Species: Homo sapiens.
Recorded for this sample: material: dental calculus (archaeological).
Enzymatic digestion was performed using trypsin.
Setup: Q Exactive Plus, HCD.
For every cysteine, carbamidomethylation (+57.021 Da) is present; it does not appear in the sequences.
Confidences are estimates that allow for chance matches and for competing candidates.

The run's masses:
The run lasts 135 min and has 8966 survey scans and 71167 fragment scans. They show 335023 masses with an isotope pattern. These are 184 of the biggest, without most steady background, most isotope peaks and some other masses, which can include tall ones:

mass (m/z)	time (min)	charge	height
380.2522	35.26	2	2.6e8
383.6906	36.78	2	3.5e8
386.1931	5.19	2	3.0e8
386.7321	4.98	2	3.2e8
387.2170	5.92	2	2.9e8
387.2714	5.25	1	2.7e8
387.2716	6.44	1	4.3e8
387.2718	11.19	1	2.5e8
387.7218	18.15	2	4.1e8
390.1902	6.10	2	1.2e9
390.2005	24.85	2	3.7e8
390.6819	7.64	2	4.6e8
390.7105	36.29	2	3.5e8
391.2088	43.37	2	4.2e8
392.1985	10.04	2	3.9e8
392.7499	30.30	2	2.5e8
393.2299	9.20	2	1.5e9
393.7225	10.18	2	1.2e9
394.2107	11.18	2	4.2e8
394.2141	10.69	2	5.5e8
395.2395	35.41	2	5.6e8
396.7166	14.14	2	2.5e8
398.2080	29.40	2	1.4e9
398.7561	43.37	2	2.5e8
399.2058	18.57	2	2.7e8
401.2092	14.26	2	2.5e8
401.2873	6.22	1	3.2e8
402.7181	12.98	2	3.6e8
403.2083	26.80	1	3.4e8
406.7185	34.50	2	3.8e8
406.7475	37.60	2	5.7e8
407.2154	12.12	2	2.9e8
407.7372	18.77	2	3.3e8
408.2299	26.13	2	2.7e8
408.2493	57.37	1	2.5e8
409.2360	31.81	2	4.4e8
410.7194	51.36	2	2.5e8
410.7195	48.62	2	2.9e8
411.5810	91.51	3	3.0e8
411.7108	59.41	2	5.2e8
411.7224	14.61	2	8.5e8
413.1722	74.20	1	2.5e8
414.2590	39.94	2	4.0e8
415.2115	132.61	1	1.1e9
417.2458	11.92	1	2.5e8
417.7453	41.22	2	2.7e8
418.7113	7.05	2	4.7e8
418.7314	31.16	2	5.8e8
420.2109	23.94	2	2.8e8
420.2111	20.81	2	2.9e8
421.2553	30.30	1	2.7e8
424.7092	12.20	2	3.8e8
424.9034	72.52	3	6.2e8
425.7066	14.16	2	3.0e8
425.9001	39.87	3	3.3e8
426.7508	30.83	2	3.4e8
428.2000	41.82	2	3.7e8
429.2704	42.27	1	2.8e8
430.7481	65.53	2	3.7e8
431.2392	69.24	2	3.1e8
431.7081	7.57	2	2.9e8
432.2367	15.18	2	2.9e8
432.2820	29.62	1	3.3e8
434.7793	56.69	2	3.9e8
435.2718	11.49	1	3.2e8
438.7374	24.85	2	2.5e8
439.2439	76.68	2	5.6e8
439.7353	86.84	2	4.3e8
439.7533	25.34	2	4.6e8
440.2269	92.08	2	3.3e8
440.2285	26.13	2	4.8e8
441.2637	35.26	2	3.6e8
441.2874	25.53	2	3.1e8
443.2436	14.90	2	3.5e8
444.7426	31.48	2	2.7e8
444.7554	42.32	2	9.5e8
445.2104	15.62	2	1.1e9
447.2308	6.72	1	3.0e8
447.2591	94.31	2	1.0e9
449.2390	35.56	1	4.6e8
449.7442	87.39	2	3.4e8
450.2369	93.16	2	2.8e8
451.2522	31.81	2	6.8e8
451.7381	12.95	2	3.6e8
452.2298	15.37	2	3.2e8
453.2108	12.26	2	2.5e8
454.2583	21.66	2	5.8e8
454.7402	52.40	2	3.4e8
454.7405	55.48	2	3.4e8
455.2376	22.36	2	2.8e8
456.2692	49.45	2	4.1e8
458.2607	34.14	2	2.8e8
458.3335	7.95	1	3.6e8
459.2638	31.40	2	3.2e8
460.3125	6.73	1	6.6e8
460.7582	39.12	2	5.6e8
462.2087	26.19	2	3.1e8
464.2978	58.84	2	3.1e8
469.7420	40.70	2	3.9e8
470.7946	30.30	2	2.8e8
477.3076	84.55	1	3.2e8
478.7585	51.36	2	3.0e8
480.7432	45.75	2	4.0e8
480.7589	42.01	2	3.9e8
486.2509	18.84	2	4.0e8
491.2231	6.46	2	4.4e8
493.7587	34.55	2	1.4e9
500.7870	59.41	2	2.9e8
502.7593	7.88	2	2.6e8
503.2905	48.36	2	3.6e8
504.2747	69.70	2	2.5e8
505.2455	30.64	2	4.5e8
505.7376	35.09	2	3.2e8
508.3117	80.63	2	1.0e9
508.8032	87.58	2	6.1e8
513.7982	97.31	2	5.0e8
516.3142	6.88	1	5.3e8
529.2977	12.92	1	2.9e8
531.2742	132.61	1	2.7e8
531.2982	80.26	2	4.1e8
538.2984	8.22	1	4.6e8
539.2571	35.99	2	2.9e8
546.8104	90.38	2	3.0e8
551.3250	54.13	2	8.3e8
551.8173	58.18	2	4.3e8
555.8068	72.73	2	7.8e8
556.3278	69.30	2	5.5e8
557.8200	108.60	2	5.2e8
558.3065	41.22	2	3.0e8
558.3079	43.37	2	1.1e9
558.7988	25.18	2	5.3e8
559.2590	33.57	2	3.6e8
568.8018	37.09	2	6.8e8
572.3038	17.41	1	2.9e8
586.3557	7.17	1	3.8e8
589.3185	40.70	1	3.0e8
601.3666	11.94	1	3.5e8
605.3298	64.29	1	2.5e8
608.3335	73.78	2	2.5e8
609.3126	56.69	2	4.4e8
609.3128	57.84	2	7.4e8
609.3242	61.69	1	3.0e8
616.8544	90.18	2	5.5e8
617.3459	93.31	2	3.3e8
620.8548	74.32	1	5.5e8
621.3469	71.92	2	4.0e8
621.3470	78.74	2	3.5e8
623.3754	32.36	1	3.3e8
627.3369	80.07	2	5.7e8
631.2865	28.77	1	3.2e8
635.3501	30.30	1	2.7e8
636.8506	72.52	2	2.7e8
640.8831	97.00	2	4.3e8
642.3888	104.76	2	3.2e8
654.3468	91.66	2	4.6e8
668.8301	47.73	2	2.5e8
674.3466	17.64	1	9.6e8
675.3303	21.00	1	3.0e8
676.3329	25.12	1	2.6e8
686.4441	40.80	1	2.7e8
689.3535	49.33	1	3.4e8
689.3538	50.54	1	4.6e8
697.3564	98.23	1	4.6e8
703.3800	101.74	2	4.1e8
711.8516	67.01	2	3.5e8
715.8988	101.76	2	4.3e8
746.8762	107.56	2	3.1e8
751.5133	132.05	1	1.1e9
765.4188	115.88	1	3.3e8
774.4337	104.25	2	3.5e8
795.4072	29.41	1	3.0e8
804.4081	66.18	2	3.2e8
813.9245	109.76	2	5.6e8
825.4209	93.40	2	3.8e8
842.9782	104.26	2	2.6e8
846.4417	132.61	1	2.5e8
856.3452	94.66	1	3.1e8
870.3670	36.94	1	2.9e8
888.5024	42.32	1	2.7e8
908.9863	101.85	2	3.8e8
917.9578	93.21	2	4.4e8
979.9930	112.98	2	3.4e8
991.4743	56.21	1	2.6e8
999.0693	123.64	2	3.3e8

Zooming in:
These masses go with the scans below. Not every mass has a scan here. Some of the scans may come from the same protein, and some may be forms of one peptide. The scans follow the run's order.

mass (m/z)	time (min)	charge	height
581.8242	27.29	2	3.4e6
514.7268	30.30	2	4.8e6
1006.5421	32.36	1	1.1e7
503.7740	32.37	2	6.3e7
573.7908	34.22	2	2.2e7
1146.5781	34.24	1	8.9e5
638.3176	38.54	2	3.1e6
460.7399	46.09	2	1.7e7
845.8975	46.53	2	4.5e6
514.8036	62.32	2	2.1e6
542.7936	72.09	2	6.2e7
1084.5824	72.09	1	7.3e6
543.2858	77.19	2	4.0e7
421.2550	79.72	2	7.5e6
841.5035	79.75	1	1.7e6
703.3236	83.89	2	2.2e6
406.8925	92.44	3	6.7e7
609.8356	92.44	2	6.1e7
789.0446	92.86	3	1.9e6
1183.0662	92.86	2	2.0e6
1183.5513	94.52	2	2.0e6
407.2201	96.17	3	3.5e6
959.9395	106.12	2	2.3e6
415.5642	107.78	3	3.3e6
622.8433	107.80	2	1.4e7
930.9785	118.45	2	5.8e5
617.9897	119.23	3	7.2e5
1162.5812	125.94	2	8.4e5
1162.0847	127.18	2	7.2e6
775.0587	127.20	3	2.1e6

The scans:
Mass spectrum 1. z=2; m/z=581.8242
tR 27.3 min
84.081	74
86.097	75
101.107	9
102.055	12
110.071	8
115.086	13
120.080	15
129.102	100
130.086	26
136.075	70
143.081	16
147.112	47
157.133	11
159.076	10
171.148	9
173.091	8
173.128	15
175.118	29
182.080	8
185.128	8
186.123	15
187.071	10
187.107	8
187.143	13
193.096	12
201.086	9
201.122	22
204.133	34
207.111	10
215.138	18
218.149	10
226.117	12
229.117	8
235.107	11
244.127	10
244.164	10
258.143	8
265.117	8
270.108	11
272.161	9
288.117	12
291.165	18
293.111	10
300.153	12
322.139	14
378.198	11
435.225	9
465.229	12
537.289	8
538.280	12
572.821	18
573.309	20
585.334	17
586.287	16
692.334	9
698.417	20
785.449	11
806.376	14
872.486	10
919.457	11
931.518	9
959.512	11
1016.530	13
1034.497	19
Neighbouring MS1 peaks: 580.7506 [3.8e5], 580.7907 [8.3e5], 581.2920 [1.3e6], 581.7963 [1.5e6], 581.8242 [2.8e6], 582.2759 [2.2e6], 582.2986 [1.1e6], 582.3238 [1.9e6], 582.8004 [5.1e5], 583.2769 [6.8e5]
Candidate: RIESVLSSSGK - very strong, 99%
Peak assignments: K-NH3 immonium (84.081), L/I immonium (86.097), K immonium (101.107), E immonium (102.055), y1-H2O (129.102), y1-NH3 (130.086), y1 (147.112), y2-H2O (186.123), y2-NH3 (187.107), y2 (204.133), y3 (291.165), y4 (378.198), y5 (465.229), precursor-H2O^2 (572.821), precursor-NH3^2 (573.309), b5 (585.334), b6 (698.417), b7 (785.449), b8 (872.486), a9 (931.518), b9 (959.512), b10 (1016.530)

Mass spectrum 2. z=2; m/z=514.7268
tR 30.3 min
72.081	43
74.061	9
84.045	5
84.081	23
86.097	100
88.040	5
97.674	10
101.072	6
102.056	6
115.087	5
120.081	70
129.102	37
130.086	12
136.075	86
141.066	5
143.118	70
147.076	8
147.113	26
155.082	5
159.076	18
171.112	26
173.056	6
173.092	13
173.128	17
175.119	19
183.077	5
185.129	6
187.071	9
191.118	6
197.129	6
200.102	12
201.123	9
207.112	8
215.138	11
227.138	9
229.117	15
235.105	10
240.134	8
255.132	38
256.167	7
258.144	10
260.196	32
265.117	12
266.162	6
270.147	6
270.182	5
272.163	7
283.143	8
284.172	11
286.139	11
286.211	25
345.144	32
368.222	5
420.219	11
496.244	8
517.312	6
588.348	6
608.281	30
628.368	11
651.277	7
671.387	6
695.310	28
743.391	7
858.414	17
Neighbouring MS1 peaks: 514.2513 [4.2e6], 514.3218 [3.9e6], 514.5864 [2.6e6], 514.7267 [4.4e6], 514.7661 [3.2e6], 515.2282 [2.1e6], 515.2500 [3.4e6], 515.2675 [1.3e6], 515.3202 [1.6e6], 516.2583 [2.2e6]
Candidate: ADFSGMSSAR - very strong, 99%
Peak assignments: D immonium (88.040), F immonium (120.081), a2 (159.076), y1 (175.119), b2 (187.071), y4 (420.219), y6 (608.281), y7 (695.310)

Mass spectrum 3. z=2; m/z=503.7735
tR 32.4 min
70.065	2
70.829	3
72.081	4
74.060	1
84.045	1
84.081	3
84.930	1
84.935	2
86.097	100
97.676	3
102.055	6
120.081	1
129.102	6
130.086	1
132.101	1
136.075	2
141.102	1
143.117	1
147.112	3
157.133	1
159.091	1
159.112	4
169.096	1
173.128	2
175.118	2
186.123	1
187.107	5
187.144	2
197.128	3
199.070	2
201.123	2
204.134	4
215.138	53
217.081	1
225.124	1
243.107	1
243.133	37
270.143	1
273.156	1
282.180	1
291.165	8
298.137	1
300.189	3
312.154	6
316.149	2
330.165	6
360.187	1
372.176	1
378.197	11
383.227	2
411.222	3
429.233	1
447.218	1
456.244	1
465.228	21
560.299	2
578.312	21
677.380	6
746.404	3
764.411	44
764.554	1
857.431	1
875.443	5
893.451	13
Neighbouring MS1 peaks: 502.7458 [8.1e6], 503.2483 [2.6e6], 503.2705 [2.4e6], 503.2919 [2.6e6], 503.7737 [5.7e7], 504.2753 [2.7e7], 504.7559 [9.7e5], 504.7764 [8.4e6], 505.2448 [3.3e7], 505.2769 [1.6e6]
Against scan 1, this peptide measures about 156.10 Da lighter. Shared peaks include that scan's y1, y2, y3, y4 and y5. Shifted by that mass: scan 1's b5 to 429.233 (b4 here).
Candidate: IESVLSSSGK - very strong, 99%
Peak assignments: V immonium (72.081), E-H2O immonium (84.045), K-NH3 immonium (84.081), L/I immonium (86.097), E immonium (102.055), y1-H2O (129.102), y1-NH3 (130.086), y1 (147.112), internal LS-CO (173.128), y2-H2O (186.123), y2-NH3 (187.107), internal ES-H2O (199.070), internal LS (201.123), y2 (204.134), a2 (215.138), internal ES (217.081), b2-H2O (225.124), b2 (243.133), y3-H2O (273.156), internal SVL-H2O (282.180), y3 (291.165), internal ESV-H2O (298.137), internal SVL (300.189), b3-H2O (312.154), internal ESV (316.149), b3 (330.165), y4-H2O (360.187), y4 (378.197), b4-H2O (411.222), b4 (429.233), y5-H2O (447.218), y5 (465.228), y6-H2O (560.299), y6 (578.312), y7 (677.380), y8-H2O (746.404), y8 (764.411), y9-H2O (875.443), y9 (893.451)

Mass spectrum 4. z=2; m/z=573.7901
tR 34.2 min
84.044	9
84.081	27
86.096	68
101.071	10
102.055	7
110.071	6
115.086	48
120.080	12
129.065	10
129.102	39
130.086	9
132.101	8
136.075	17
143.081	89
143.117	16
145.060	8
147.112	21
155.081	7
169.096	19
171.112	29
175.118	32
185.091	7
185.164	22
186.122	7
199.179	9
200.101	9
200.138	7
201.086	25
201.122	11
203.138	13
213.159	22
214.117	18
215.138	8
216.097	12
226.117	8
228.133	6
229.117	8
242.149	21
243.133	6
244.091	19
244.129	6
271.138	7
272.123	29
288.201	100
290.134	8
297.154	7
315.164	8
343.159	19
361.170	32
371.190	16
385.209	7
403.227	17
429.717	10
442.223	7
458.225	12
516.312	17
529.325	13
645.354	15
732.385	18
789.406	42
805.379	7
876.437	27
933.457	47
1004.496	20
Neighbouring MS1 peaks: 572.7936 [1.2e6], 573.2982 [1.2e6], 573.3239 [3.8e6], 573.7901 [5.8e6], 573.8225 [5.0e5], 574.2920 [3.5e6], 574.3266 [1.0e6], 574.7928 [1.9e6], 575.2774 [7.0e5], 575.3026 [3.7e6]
Candidate: AAAGSGSEIDIR - very strong, 99%
Peak assignments: E-H2O immonium (84.044), L/I immonium (86.096), internal AG-CO (101.071), E immonium (102.055), a2 (115.086), internal AG (129.065), b2 (143.081), internal GS (145.060), y1 (175.118), a3 (186.122), internal AAG (200.101), internal ID-CO (201.122), b3 (214.117), internal EI-CO (215.138), internal AGS (216.097), internal ID (229.117), internal EI (243.133), b4 (271.138), y2 (288.201), y3 (403.227), y8-H2O^2 (429.717), y9-H2O^2 (458.225), y4 (516.312), y5 (645.354), y6 (732.385), y7 (789.406), y8 (876.437), y9 (933.457), y10 (1004.496)

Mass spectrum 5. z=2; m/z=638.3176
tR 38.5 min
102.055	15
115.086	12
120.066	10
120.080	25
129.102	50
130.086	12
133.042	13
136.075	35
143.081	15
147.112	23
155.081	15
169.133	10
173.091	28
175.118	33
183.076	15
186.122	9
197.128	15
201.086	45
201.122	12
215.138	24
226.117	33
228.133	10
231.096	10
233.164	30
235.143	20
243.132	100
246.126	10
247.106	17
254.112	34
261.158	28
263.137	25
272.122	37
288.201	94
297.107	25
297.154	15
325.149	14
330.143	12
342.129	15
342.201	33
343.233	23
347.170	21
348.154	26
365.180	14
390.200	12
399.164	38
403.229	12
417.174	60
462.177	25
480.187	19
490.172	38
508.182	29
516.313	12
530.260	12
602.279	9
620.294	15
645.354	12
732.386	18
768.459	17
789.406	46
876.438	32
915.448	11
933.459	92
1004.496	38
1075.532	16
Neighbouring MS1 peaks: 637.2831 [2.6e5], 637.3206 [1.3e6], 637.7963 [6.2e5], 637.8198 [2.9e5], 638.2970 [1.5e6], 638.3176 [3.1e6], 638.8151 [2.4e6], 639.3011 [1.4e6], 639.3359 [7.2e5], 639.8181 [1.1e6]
Against scan 4, the neutral mass is about 129.05 Da heavier. Shared peaks include scan 4's y3, y4, y5, y6, y7, y8, y9 and y10.
Candidate: EAAAGSGSEIDIR - strong, 90%
Peak assignments: a1 (102.055), a2 (173.091), y1 (175.118), b2-H2O (183.076), b2 (201.086), b3-H2O (254.112), b3 (272.122), y2 (288.201), b4-H2O (325.149), internal IDI (342.201), y3 (403.229), y4 (516.313), y5 (645.354), y6 (732.386), y7 (789.406), y8 (876.438), y9-H2O (915.448), y9 (933.459), y10 (1004.496), y11 (1075.532)

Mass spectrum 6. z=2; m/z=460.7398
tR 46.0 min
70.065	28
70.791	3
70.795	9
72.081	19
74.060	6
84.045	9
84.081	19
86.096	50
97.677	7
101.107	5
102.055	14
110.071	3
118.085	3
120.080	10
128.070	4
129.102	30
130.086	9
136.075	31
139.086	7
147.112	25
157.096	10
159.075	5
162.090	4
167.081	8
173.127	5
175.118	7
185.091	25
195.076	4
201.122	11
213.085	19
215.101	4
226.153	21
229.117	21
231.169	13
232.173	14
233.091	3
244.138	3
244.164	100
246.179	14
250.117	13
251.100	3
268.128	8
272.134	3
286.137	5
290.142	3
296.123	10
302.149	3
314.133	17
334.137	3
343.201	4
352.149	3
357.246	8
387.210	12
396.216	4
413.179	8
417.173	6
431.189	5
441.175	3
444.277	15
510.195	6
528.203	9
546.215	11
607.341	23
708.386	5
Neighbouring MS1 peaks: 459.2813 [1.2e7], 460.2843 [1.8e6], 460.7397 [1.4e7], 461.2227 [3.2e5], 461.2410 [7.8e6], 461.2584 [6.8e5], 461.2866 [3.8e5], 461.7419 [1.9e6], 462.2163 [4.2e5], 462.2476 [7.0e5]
Candidate: [Delta:H(2)C(2)]-EGTYSLPK - strong, 85%
Peak assignments: P immonium (70.065), T immonium (74.060), E-H2O immonium (84.045), K-NH3 immonium (84.081), L/I immonium (86.096), K immonium (101.107), E immonium (102.055), a1 (128.070), y1-H2O (129.102), y1-NH3 (130.086), Y immonium (136.075), y1 (147.112), internal GT (159.075), internal SL-CO (173.127), a2 (185.091), b2-H2O (195.076), internal SL (201.122), b2 (213.085), y2-H2O (226.153), internal YS-H2O (233.091), y2 (244.164), internal YS (251.100), a3 (286.137), b3-H2O (296.123), b3 (314.133), internal TYS-H2O (334.137), internal TYS (352.149), y3 (357.246), y4 (444.277), b5-H2O (546.215), y5 (607.341), y6 (708.386)

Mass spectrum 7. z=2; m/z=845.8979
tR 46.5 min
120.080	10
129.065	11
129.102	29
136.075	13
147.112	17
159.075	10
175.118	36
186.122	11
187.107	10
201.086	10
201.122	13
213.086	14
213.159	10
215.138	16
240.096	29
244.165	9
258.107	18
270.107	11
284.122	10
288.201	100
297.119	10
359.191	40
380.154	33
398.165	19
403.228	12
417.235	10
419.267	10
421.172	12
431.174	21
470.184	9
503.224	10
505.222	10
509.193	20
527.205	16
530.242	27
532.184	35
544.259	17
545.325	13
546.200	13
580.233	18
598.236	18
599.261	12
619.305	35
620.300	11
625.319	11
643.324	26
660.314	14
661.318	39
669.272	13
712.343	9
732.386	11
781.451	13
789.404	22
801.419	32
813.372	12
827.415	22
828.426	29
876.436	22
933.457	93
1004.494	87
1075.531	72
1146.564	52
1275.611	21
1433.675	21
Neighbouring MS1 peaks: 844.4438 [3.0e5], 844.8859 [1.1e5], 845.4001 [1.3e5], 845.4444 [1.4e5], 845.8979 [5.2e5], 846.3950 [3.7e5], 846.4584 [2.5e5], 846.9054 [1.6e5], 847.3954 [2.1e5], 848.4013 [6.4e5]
Compared with scan 5, this peptide measures about 415.16 Da heavier. Shared peaks include scan 5's y2, y3, y6, y7, y8, y9, y10 and y11.
Candidate: EQGTEAAAGSGSEIDIR - very strong, 99%
Peak assignments: internal AG (129.065), internal GT (159.075), y1 (175.118), internal EA (201.086), b2-H2O (240.096), b2 (258.107), y2 (288.201), b3-H2O (297.119), b4-H2O (398.165), y3 (403.228), b5-H2O (527.205), y6 (732.386), y7 (789.404), y8 (876.436), y9 (933.457), y10 (1004.494), y11 (1075.531), y12 (1146.564), y13 (1275.611), y15 (1433.675)

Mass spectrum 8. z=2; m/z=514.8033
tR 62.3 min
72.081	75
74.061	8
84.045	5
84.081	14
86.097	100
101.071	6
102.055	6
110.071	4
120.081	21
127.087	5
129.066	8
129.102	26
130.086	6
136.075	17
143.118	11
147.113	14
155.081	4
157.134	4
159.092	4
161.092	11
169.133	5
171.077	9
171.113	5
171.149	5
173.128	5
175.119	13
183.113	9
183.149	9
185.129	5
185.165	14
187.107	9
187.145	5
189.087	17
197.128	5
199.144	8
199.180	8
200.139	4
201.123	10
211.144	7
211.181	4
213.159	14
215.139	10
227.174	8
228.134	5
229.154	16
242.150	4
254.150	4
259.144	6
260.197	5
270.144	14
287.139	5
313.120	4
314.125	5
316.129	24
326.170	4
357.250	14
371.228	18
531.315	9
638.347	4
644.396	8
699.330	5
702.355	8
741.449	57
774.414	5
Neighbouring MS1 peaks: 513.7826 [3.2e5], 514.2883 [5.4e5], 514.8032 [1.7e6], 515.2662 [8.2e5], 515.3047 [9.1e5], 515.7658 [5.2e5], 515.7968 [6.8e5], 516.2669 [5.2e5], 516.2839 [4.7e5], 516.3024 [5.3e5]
Candidate: TSVPLSSPLK - very strong, 99%
Peak assignments: V immonium (72.081), a1 (74.061), K-NH3 immonium (84.081), L/I immonium (86.097), y1-H2O (129.102), y1-NH3 (130.086), y1 (147.113), a2 (161.092), internal VP-CO (169.133), b2-H2O (171.077), internal LS-CO (173.128), internal LS-H2O (183.113), internal PL-CO (183.149), internal SV (187.107), b2 (189.087), internal VP (197.128), internal LS (201.123), internal PL (211.144), y2 (260.197), b3-H2O (270.144), y3 (357.250), y7^2 (371.228), y5 (531.315), y6 (644.396), y7 (741.449)

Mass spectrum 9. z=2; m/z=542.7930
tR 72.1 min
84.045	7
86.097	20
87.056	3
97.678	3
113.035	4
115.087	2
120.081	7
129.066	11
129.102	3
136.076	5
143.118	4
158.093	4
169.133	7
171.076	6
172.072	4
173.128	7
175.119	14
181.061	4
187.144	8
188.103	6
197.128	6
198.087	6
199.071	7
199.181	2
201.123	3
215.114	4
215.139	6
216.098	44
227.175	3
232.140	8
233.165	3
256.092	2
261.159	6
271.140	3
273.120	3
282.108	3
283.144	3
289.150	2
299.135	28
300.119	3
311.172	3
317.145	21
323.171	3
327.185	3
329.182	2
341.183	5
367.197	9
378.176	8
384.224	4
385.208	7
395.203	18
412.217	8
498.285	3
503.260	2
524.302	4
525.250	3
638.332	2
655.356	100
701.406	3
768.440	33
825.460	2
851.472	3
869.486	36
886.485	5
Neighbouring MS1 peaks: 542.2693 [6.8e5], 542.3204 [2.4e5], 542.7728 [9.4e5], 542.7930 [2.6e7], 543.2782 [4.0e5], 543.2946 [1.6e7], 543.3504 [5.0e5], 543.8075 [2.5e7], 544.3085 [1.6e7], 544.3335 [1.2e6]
Candidate: TNTILFYGR - very strong, 99%
Peak assignments: L/I immonium (86.097), N immonium (87.056), F immonium (120.081), Y immonium (136.076), y1-NH3 (158.093), y1 (175.119), internal TI-CO (187.144), a2 (188.103), internal TI-H2O (197.128), b2-H2O (198.087), b2-NH3 (199.071), internal IL-CO (199.181), y2-NH3 (215.114), internal TI (215.139), b2 (216.098), internal IL (227.175), y2 (232.140), internal LF-CO (233.165), internal LF (261.159), a3 (289.150), b3-H2O (299.135), b3-NH3 (300.119), internal NTI-H2O (311.172), b3 (317.145), internal NTI (329.182), y3-NH3 (378.176), y3 (395.203), b4-H2O (412.217), y4-NH3 (525.250), y5-NH3 (638.332), y5 (655.356), y6 (768.440), y7-H2O (851.472), y7 (869.486)

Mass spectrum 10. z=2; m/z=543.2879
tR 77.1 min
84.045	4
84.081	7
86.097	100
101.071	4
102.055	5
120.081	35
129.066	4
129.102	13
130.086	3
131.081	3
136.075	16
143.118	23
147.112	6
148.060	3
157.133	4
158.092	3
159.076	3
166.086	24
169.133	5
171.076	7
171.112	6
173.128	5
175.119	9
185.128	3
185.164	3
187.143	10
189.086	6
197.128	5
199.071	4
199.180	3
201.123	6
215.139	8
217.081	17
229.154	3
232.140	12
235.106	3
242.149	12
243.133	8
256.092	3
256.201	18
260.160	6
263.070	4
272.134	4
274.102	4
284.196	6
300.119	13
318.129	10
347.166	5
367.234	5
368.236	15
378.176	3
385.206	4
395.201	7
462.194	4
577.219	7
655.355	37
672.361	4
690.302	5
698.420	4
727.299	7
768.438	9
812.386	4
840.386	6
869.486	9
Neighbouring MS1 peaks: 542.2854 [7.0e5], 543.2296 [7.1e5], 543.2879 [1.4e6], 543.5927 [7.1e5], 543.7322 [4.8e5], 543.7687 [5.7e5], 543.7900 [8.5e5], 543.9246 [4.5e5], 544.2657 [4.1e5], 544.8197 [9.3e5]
Relative to scan 9, this peptide measures about 0.99 Da heavier. Shared peaks include scan 9's y1, y2, y3, y5, y6 and y7. Shifted by that mass: that scan's b2 to 217.081, b3 to 318.129.
Candidate: TN[Deamidated]TILFYGR - very strong, 99%
Peak assignments: L/I immonium (86.097), F immonium (120.081), Y immonium (136.075), y1-NH3 (158.092), y1 (175.119), internal TI-CO (187.143), a2 (189.086), internal TI-H2O (197.128), b2-H2O (199.071), internal TI (215.139), b2 (217.081), y2 (232.140), b3-H2O (300.119), b3 (318.129), y3-NH3 (378.176), y3 (395.201), y5 (655.355), y6 (768.438), y7 (869.486)

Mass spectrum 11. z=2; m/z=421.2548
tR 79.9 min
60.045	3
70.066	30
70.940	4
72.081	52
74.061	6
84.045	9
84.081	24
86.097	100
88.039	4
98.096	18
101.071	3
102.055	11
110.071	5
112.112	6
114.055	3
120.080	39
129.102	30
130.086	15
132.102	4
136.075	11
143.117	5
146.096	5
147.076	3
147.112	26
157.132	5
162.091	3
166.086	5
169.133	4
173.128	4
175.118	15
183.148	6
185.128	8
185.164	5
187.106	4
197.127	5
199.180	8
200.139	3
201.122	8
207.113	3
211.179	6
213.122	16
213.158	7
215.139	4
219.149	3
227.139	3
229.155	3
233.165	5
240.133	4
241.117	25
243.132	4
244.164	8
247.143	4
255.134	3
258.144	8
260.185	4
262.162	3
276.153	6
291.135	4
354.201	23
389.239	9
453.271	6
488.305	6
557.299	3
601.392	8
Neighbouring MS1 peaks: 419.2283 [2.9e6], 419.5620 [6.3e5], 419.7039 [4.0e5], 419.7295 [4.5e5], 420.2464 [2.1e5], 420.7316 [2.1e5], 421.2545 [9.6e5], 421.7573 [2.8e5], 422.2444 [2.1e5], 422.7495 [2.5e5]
Candidate: [Delta:H(2)C(2)]-VDLVLEK - strong, 90%
Peak assignments: V immonium (72.081), E-H2O immonium (84.045), K-NH3 immonium (84.081), L/I immonium (86.097), D immonium (88.039), a1 (98.096), E immonium (102.055), y1-H2O (129.102), y1-NH3 (130.086), y1 (147.112), internal LV-CO (185.164), a2 (213.122), internal LV (213.158), internal LE-CO (215.139), b2 (241.117), internal LE (243.132), y2-H2O (258.144), y2 (276.153), b3 (354.201), y3 (389.239), b4 (453.271), y4 (488.305), y5 (601.392)

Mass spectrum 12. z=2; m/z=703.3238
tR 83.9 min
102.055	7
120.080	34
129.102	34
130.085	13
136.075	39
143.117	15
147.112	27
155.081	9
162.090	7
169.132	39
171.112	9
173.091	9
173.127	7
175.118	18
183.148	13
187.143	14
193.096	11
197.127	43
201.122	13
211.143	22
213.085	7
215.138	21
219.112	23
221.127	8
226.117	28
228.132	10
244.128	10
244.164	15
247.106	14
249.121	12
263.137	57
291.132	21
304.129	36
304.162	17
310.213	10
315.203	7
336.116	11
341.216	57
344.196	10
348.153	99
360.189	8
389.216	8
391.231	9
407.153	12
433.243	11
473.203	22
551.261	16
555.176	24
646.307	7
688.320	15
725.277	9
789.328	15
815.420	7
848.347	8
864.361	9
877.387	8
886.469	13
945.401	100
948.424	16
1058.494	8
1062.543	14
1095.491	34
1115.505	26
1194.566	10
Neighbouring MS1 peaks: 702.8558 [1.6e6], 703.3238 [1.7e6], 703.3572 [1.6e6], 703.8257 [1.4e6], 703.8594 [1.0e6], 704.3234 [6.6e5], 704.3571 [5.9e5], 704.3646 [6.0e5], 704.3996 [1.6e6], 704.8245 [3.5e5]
Candidate: [Delta:H(2)C(2)]-TYGLPCHCPFK - moderate, 75%
Peak assignments: F immonium (120.080), y1-H2O (129.102), y1-NH3 (130.085), Y immonium (136.075), y1 (147.112), a2 (263.137), b2 (291.132), b3 (348.153), y3 (391.231), y7^2 (473.203), y4 (551.261), internal PCHC (555.176), y5 (688.320), y6 (848.347), y7 (945.401), y9 (1115.505)

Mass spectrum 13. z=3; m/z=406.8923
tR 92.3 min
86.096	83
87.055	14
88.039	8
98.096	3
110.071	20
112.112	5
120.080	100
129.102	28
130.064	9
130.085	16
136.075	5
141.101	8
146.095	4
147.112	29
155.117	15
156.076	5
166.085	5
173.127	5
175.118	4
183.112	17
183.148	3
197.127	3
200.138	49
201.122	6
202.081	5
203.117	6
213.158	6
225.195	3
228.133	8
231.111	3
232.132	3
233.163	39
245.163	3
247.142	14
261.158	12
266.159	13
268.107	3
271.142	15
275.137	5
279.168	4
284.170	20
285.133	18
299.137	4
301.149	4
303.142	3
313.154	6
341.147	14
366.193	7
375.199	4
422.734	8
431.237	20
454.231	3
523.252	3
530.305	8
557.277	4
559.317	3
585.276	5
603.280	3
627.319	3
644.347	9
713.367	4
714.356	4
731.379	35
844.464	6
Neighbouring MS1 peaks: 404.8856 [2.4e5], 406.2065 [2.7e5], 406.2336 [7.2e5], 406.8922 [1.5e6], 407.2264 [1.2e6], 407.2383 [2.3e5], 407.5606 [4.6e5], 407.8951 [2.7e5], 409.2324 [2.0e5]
Candidate: NLFLSNVFHK - very strong, 99%
Peak assignments: L/I immonium (86.096), a1 (87.055), H immonium (110.071), F immonium (120.080), y1-H2O (129.102), y1-NH3 (130.085), y1 (147.112), internal LS-CO (173.127), internal LS-H2O (183.112), a2 (200.138), internal LS (201.122), internal SN (202.081), b2 (228.133), internal LF-CO (233.163), internal VF (247.142), internal LF (261.158), y2-H2O (266.159), y2 (284.170), internal FH (285.133), internal SNV (301.149), y6^2 (366.193), b3 (375.199), y7^2 (422.734), y3 (431.237), y4 (530.305), y5-NH3 (627.319), y5 (644.347), y6-H2O (713.367), y6-NH3 (714.356), y6 (731.379), y7 (844.464)

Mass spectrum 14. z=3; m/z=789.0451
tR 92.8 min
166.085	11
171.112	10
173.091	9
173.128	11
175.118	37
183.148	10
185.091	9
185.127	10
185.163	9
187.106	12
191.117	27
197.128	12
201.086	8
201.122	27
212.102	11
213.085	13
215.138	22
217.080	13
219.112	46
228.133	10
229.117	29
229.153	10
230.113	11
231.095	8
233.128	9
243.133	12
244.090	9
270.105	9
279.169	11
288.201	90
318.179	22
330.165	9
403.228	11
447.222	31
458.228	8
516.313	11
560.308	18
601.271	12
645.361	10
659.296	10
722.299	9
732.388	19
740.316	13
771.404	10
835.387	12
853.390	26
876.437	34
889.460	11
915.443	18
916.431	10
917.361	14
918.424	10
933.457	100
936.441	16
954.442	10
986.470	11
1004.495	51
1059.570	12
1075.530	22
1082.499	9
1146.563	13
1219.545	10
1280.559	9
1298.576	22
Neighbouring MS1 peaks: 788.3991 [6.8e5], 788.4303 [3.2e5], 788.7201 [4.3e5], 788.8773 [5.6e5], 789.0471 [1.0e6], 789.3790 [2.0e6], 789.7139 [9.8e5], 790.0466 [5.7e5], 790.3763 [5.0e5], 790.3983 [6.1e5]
Candidate: AFVEINEQ[Deamidated]GTEAAAGSGSEIDIR - weak, 45%; AFVEIN[Deamidated]EQGTEAAAGSGSEIDIR - weak, 45%
Localization is not certain.
Peak assignments, assuming the first: internal EA-CO (173.091), y1 (175.118), a2 (191.117), internal EA (201.086), internal VE-CO (201.122), internal TE-H2O (213.085), internal EI-CO (215.138), internal SE (217.080), b2 (219.112), internal IN (228.133), internal VE (229.117), internal TE (231.095), internal EI (243.133), internal NE (244.090), y2 (288.201), b3 (318.179), internal SEI (330.165), y3 (403.228), b4 (447.222), y9-H2O^2 (458.228), y4 (516.313), b5 (560.308), y5 (645.361), y6 (732.388), y7-H2O (771.404), y8 (876.437), y9-H2O (915.443), y9-NH3 (916.431), y9 (933.457), y10 (1004.495), y11 (1075.530), y12 (1146.563), b11 (1219.545)

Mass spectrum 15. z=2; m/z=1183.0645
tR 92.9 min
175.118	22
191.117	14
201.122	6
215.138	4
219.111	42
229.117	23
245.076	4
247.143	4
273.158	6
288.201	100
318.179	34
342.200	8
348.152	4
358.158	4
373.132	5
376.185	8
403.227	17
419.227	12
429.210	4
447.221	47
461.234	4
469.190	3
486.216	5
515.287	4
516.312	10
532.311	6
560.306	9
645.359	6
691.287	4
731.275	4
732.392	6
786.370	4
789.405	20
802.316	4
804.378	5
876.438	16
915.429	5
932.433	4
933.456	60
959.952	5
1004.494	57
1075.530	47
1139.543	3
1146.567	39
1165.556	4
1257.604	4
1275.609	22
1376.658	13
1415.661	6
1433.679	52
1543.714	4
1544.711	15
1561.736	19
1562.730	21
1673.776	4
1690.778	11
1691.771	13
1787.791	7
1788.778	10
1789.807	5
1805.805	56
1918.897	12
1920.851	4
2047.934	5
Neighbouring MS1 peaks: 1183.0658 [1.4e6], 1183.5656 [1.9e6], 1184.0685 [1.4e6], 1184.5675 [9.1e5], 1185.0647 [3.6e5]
Against scan 7, this peptide measures about 674.33 Da heavier. Shared peaks include that scan's y7, y8, y9, y10, y11, y12, y13 and y15. Shifted by that mass: scan 7's b2 to 932.433 (b8 here).
Candidate: AFVEIN[Deamidated]EQGTEAAAGSGSEIDIR - strong, 95%
Peak assignments: y1 (175.118), a2 (191.117), internal VE-CO (201.122), b2 (219.111), internal VE (229.117), internal N[Deamidated]E (245.076), internal FV (247.143), y2 (288.201), b3 (318.179), internal VEI (342.200), internal EIN[Deamidated] (358.158), internal N[Deamidated]EQ (373.132), internal FVE (376.185), y3 (403.227), a4 (419.227), b4-H2O (429.210), b4 (447.221), internal IN[Deamidated]EQ (486.216), y4 (516.312), a5 (532.311), b5 (560.306), y5 (645.359), y7 (789.405), b7 (804.378), y8 (876.438), b8 (932.433), y9 (933.456), y19^2 (959.952), y10 (1004.494), y11 (1075.530), y12 (1146.567), y13-H2O (1257.604), y13 (1275.609), y14 (1376.658), y15-H2O (1415.661), y15 (1433.679), y16-H2O (1543.714), y16-NH3 (1544.711), y16 (1561.736), y16+i (1562.730), y17 (1690.778), y17+i (1691.771), y18-H2O (1787.791), y18-NH3 (1788.778), y18 (1805.805), y19 (1918.897), y20 (2047.934)

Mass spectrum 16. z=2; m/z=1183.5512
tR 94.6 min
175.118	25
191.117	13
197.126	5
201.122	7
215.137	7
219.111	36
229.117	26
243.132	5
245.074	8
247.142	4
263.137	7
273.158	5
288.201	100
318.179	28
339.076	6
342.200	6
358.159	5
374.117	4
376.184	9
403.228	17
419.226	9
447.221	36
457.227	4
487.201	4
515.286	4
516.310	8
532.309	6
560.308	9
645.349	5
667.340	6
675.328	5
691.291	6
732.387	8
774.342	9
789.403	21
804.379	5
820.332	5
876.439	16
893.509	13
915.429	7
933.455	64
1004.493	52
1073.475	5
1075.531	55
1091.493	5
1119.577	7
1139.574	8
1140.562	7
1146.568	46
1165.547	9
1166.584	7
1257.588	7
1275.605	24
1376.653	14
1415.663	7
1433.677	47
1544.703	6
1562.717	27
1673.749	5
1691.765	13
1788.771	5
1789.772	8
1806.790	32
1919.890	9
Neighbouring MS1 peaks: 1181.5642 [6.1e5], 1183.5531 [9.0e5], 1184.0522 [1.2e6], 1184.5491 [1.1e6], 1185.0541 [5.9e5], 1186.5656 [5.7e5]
Compared with scan 15, the neutral mass is about 0.97 Da heavier. Recurring here: scan 15's y8, y9, y10, y11, y12, y13, y14 and y15. Shifted by that mass: scan 15's y16 to 1562.717, y17 to 1691.765, y18 to 1806.790, y19 to 1919.890.
Candidate: AFVEIN[Deamidated]EQ[Deamidated]GTEAAAGSGSEIDIR - very strong, 99%
Peak assignments: y1 (175.118), a2 (191.117), internal VE-CO (201.122), internal EI-CO (215.137), b2 (219.111), internal VE (229.117), internal EI (243.132), internal N[Deamidated]E (245.074), internal FV (247.142), y2 (288.201), b3 (318.179), internal VEI (342.200), internal EIN[Deamidated] (358.159), internal N[Deamidated]EQ[Deamidated] (374.117), internal FVE (376.184), y3 (403.228), a4 (419.226), b4 (447.221), internal VEIN[Deamidated] (457.227), internal EIN[Deamidated]E (487.201), y4 (516.310), a5 (532.309), b5 (560.308), y5 (645.349), b6 (675.328), y6 (732.387), y7 (789.403), b7 (804.379), y8 (876.439), y9 (933.455), y10 (1004.493), b10-H2O (1073.475), y11 (1075.531), b10 (1091.493), y12 (1146.568), y13-H2O (1257.588), y13 (1275.605), y14 (1376.653), y15-H2O (1415.663), y15 (1433.677), y16-H2O (1544.703), y16 (1562.717), y17-H2O (1673.749), y17 (1691.765), y18-H2O (1788.771), y18-NH3 (1789.772), y18 (1806.790), y19 (1919.890)

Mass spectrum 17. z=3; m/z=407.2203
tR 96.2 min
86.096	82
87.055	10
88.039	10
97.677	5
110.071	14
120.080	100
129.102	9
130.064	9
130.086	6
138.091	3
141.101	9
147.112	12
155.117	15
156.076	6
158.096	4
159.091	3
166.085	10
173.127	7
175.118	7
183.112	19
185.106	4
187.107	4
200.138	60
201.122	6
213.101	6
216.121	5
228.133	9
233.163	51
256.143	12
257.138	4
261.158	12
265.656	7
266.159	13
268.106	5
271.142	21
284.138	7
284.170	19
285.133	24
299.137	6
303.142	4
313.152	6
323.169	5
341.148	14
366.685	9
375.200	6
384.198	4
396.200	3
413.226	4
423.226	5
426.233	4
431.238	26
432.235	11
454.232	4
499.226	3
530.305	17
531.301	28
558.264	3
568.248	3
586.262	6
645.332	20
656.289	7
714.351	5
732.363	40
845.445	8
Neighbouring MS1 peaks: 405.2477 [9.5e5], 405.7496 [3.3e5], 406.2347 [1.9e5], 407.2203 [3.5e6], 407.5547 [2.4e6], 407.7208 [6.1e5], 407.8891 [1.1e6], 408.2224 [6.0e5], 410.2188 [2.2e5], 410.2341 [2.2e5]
Against scan 13, this peptide measures about 0.98 Da heavier. Shared peaks include that scan's b2, b3, y1, y2, y3 and y4. Moved by the same mass, divided by the ion's charge: scan 13's y5 to 645.332, y6 to 732.363, y6^2 to 366.685, y7 to 845.445, y7^2 to 423.226.
Candidate: NLFLSN[Deamidated]VFHK - very strong, 99%
Peak assignments: L/I immonium (86.096), a1 (87.055), H immonium (110.071), F immonium (120.080), y1-H2O (129.102), y1-NH3 (130.086), y1 (147.112), internal LS-CO (173.127), internal LS-H2O (183.112), a2 (200.138), internal LS (201.122), y3^2 (216.121), b2 (228.133), internal LF-CO (233.163), internal FH-CO (257.138), internal LF (261.158), y4^2 (265.656), y2-H2O (266.159), y2 (284.170), internal FH (285.133), y5^2 (323.169), y6^2 (366.685), b3 (375.200), internal VFH (384.198), y3-H2O (413.226), y7^2 (423.226), y3 (431.238), internal N[Deamidated]VFH (499.226), y4 (530.305), y5 (645.332), y6-H2O (714.351), y6 (732.363), y7 (845.445)

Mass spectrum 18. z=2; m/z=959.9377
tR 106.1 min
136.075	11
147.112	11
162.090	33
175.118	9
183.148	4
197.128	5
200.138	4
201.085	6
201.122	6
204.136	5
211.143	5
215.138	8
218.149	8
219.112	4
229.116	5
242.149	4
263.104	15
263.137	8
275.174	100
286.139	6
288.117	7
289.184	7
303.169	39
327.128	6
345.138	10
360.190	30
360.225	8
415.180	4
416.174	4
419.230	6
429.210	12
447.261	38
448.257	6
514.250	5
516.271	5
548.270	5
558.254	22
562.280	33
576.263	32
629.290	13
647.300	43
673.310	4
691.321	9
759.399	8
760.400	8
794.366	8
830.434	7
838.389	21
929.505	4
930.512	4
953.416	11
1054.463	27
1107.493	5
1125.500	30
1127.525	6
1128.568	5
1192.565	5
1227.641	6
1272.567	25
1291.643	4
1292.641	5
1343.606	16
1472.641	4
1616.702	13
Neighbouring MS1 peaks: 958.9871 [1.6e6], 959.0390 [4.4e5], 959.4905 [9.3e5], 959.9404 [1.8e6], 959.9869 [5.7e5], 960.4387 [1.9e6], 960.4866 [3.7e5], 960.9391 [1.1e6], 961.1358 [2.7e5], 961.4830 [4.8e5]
Candidate: unknown

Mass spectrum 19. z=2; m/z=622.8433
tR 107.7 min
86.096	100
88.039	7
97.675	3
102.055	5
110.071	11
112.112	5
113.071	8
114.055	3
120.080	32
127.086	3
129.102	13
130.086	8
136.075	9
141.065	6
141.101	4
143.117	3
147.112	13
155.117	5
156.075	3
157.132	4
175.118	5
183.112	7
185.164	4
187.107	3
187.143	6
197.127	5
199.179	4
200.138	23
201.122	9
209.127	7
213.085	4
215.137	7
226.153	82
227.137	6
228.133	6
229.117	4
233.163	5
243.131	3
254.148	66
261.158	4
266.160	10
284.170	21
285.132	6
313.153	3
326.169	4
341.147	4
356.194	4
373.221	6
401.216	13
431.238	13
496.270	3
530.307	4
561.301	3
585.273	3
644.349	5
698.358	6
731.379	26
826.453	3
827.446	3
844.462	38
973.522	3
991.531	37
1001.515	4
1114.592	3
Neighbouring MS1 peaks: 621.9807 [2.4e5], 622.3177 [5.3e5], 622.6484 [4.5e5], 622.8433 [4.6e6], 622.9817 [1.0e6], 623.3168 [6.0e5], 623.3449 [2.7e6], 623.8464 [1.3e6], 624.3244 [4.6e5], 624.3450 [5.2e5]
Against scan 13, this peptide measures about 26.02 Da heavier. Recurring here: scan 13's y1, y2, y3, y4, y5, y6 and y7. Moved by the same mass: that scan's b2 to 254.148, b3 to 401.216.
Candidate: [Delta:H(2)C(2)]-NLFLSNVFHK - strong, 85%
Peak assignments: L/I immonium (86.096), H immonium (110.071), a1 (113.071), F immonium (120.080), y1-H2O (129.102), y1-NH3 (130.086), b1 (141.065), y1 (147.112), internal LS-H2O (183.112), internal LS (201.122), a2 (226.153), internal LF-CO (233.163), b2 (254.148), internal LF (261.158), y2-H2O (266.160), y2 (284.170), internal FH (285.132), a3 (373.221), b3 (401.216), y3 (431.238), y8^2 (496.270), y4 (530.307), y5 (644.349), y6 (731.379), y7-H2O (826.453), y7 (844.462), y8-H2O (973.522), y8 (991.531)

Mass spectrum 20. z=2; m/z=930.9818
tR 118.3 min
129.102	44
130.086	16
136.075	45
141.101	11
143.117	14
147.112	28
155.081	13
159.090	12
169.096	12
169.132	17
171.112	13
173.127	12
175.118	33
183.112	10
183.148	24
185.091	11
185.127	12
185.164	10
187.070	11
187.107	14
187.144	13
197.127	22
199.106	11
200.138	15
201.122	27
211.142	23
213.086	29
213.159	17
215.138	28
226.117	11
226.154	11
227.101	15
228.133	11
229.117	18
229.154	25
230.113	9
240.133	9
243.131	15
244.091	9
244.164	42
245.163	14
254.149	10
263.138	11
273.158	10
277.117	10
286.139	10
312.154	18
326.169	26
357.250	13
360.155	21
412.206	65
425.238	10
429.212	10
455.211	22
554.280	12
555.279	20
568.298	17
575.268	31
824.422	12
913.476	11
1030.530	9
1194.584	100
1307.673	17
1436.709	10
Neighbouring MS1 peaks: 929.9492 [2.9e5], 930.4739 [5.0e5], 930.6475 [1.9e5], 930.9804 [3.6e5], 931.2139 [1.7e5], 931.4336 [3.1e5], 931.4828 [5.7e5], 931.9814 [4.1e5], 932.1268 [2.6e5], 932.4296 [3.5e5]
Candidate: VPDLELPSWLTTGNYR - strong, 90%
Peak assignments: Y immonium (136.075), W immonium (159.090), a2 (169.132), y1 (175.118), b2 (197.127), b3 (312.154), internal PDL (326.169), b4 (425.238), internal PDLE (455.211), b5 (554.280), internal PDLEL (568.298), y7 (824.422), y10 (1194.584), y11 (1307.673), y12 (1436.709)

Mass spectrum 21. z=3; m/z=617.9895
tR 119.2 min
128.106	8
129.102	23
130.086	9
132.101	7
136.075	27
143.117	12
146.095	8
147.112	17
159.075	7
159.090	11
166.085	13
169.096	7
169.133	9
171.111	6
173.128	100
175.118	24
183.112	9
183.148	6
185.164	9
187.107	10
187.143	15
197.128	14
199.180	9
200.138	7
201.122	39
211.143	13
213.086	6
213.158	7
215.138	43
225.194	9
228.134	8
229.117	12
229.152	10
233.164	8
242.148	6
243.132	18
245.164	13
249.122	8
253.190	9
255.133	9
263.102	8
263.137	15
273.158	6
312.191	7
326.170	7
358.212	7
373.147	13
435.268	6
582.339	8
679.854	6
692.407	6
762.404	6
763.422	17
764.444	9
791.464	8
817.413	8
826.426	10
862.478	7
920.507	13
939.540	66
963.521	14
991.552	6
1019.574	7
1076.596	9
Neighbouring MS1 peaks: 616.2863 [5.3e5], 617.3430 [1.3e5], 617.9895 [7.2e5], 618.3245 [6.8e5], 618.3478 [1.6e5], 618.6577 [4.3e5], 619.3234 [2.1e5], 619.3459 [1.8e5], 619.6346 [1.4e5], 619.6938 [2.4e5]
Candidate: SIEFNANHPFLFFIR - strong, 85%
Peak assignments: a2 (173.128), y1 (175.118), b2-H2O (183.112), b2 (201.122), internal PFL (358.212), y3 (435.268), y4 (582.339), y11-NH3^2 (679.854), y13-H2O^2 (817.413), y13^2 (826.426), y7 (939.540), y8 (1076.596)

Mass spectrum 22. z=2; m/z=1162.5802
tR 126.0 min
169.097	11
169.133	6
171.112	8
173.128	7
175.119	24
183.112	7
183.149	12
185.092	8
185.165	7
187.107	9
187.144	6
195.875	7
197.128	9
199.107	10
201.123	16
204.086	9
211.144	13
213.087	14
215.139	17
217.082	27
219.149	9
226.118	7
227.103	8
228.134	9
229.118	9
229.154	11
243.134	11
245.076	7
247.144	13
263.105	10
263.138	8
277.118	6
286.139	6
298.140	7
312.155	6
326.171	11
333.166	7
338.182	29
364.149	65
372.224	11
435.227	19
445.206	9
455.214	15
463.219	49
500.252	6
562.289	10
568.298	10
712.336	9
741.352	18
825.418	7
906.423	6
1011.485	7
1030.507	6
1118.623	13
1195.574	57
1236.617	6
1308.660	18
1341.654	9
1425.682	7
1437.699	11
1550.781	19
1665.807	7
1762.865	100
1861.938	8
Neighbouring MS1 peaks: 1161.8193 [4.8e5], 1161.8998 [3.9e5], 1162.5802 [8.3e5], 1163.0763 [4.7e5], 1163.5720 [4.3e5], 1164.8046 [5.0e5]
Candidate: SEFVVPDLELPSWLTTGN[Deamidated]YR - strong, 95%
Peak assignments: internal VP-CO (169.133), y1 (175.119), internal LP-CO (183.149), internal PS (185.092), internal LT-CO (187.144), internal VP (197.128), internal DL-CO (201.123), internal LP (211.144), internal PD (213.087), internal LT (215.139), b2 (217.082), internal FV-CO (219.149), internal DL (229.118), internal LE (243.134), internal FV (247.144), internal EF (277.118), internal VPD (312.155), internal PDL (326.171), y2 (338.182), b3 (364.149), a4 (435.227), b4-H2O (445.206), internal PDLE (455.214), b4 (463.219), b5 (562.289), internal PDLEL (568.298), y7 (825.418), y8 (1011.485), y10 (1195.574), y11 (1308.660), y12 (1437.699), y13 (1550.781), y14 (1665.807), y15 (1762.865), y16 (1861.938)

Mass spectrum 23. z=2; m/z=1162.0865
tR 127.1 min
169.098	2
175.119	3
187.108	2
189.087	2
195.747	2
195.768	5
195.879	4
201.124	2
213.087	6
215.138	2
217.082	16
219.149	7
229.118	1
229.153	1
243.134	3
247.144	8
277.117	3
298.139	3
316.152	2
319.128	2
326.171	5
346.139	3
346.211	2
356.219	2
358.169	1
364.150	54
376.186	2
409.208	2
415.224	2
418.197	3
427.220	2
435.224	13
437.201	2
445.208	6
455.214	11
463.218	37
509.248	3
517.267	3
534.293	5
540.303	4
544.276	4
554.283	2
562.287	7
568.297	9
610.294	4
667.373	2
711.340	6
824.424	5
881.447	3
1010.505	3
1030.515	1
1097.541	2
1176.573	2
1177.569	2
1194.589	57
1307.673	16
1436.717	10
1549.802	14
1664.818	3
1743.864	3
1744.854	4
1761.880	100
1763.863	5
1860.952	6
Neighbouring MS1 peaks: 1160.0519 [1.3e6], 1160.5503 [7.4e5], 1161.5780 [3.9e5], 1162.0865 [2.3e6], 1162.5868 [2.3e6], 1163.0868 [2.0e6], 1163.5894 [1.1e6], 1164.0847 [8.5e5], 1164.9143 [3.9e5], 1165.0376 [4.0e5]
Against scan 22, this peptide measures about 0.99 Da lighter. Recurring here: that scan's b2, b3, b4, b5 and y1. Shifted by that mass: that scan's y7 to 824.424, y8 to 1010.505, y10 to 1194.589, y11 to 1307.673, y12 to 1436.717.
Candidate: SEFVVPDLELPSWLTTGNYR - very strong, 99%
Peak assignments: y1 (175.119), a2 (189.087), internal DL-CO (201.124), internal PD (213.087), internal LT (215.138), b2 (217.082), internal FV-CO (219.149), internal DL (229.118), internal LE (243.134), internal FV (247.144), internal EF (277.117), internal PDL (326.171), b3-H2O (346.139), internal FVV (346.211), internal LEL (356.219), b3 (364.150), internal EFV (376.186), internal ELPS (427.220), a4 (435.224), b4-H2O (445.208), internal PDLE (455.214), b4 (463.218), y4 (509.248), a5 (534.293), b5-H2O (544.276), b5 (562.287), internal PDLEL (568.297), y5 (610.294), y6 (711.340), y7 (824.424), y15^2 (881.447), y8 (1010.505), y9 (1097.541), y10-H2O (1176.573), y10-NH3 (1177.569), y10 (1194.589), y11 (1307.673), y12 (1436.717), y13 (1549.802), y14 (1664.818), y15-H2O (1743.864), y15-NH3 (1744.854), y15 (1761.880), y16 (1860.952)

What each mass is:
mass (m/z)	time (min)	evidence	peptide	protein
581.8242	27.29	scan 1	RIESVLSSSGK	GM2A
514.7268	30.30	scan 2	ADFSGMSSAR	SERPINB10
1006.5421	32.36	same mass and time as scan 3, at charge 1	IESVLSSSGK	GM2A
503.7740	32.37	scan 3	IESVLSSSGK	GM2A
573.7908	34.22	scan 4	AAAGSGSEIDIR	SERPINB10
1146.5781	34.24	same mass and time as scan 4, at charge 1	AAAGSGSEIDIR	SERPINB10
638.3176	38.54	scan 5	EAAAGSGSEIDIR	SERPINB10
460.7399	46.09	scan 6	[Delta:H(2)C(2)]-EGTYSLPK	GM2A
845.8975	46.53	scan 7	EQGTEAAAGSGSEIDIR	SERPINB10
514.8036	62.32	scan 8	TSVPLSSPLK	GM2A
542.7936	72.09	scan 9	TNTILFYGR	SERPINB10
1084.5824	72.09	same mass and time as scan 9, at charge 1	TNTILFYGR	SERPINB10
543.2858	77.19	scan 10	TN[Deamidated]TILFYGR	SERPINB10
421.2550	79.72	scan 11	[Delta:H(2)C(2)]-VDLVLEK	GM2A
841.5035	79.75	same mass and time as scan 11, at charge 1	[Delta:H(2)C(2)]-VDLVLEK	GM2A
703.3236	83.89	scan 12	[Delta:H(2)C(2)]-TYGLPCHCPFK (uncertain)	GM2A, if the peptide is right
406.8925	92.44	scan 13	NLFLSNVFHK	SERPINB10
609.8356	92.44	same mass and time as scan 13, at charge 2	NLFLSNVFHK	SERPINB10
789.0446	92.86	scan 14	AFVEINEQ[Deamidated]GTEAAAGSGSEIDIR (site uncertain)	SERPINB10
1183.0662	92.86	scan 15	AFVEIN[Deamidated]EQGTEAAAGSGSEIDIR	SERPINB10
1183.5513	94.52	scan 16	AFVEIN[Deamidated]EQ[Deamidated]GTEAAAGSGSEIDIR	SERPINB10
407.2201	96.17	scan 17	NLFLSN[Deamidated]VFHK	SERPINB10
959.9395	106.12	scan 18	not assigned	-
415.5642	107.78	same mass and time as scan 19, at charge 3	[Delta:H(2)C(2)]-NLFLSNVFHK	SERPINB10
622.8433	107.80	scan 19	[Delta:H(2)C(2)]-NLFLSNVFHK	SERPINB10
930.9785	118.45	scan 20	VPDLELPSWLTTGNYR	GM2A
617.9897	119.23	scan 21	SIEFNANHPFLFFIR	SERPINB10
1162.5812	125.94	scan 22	SEFVVPDLELPSWLTTGN[Deamidated]YR	GM2A
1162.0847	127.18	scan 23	SEFVVPDLELPSWLTTGNYR	GM2A
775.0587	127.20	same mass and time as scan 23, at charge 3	SEFVVPDLELPSWLTTGNYR	GM2A

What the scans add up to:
- Scans 1, 3, 6, 8, 11, 20, 22 and 23: 7 peptides of Ganglioside GM2 activator (GM2A, P17900). These scans cover residues 72-88 and 142-179 of its 193 residues. Scan 12 may belong here too.
- Scans 2, 4, 5, 7, 9, 10, 13, 14, 15, 16, 17, 19 and 21: 8 peptides of Serpin B10 (SERPINB10, P48595). These scans cover residues 320-362, 367-381 and 385-393 of its 397 residues.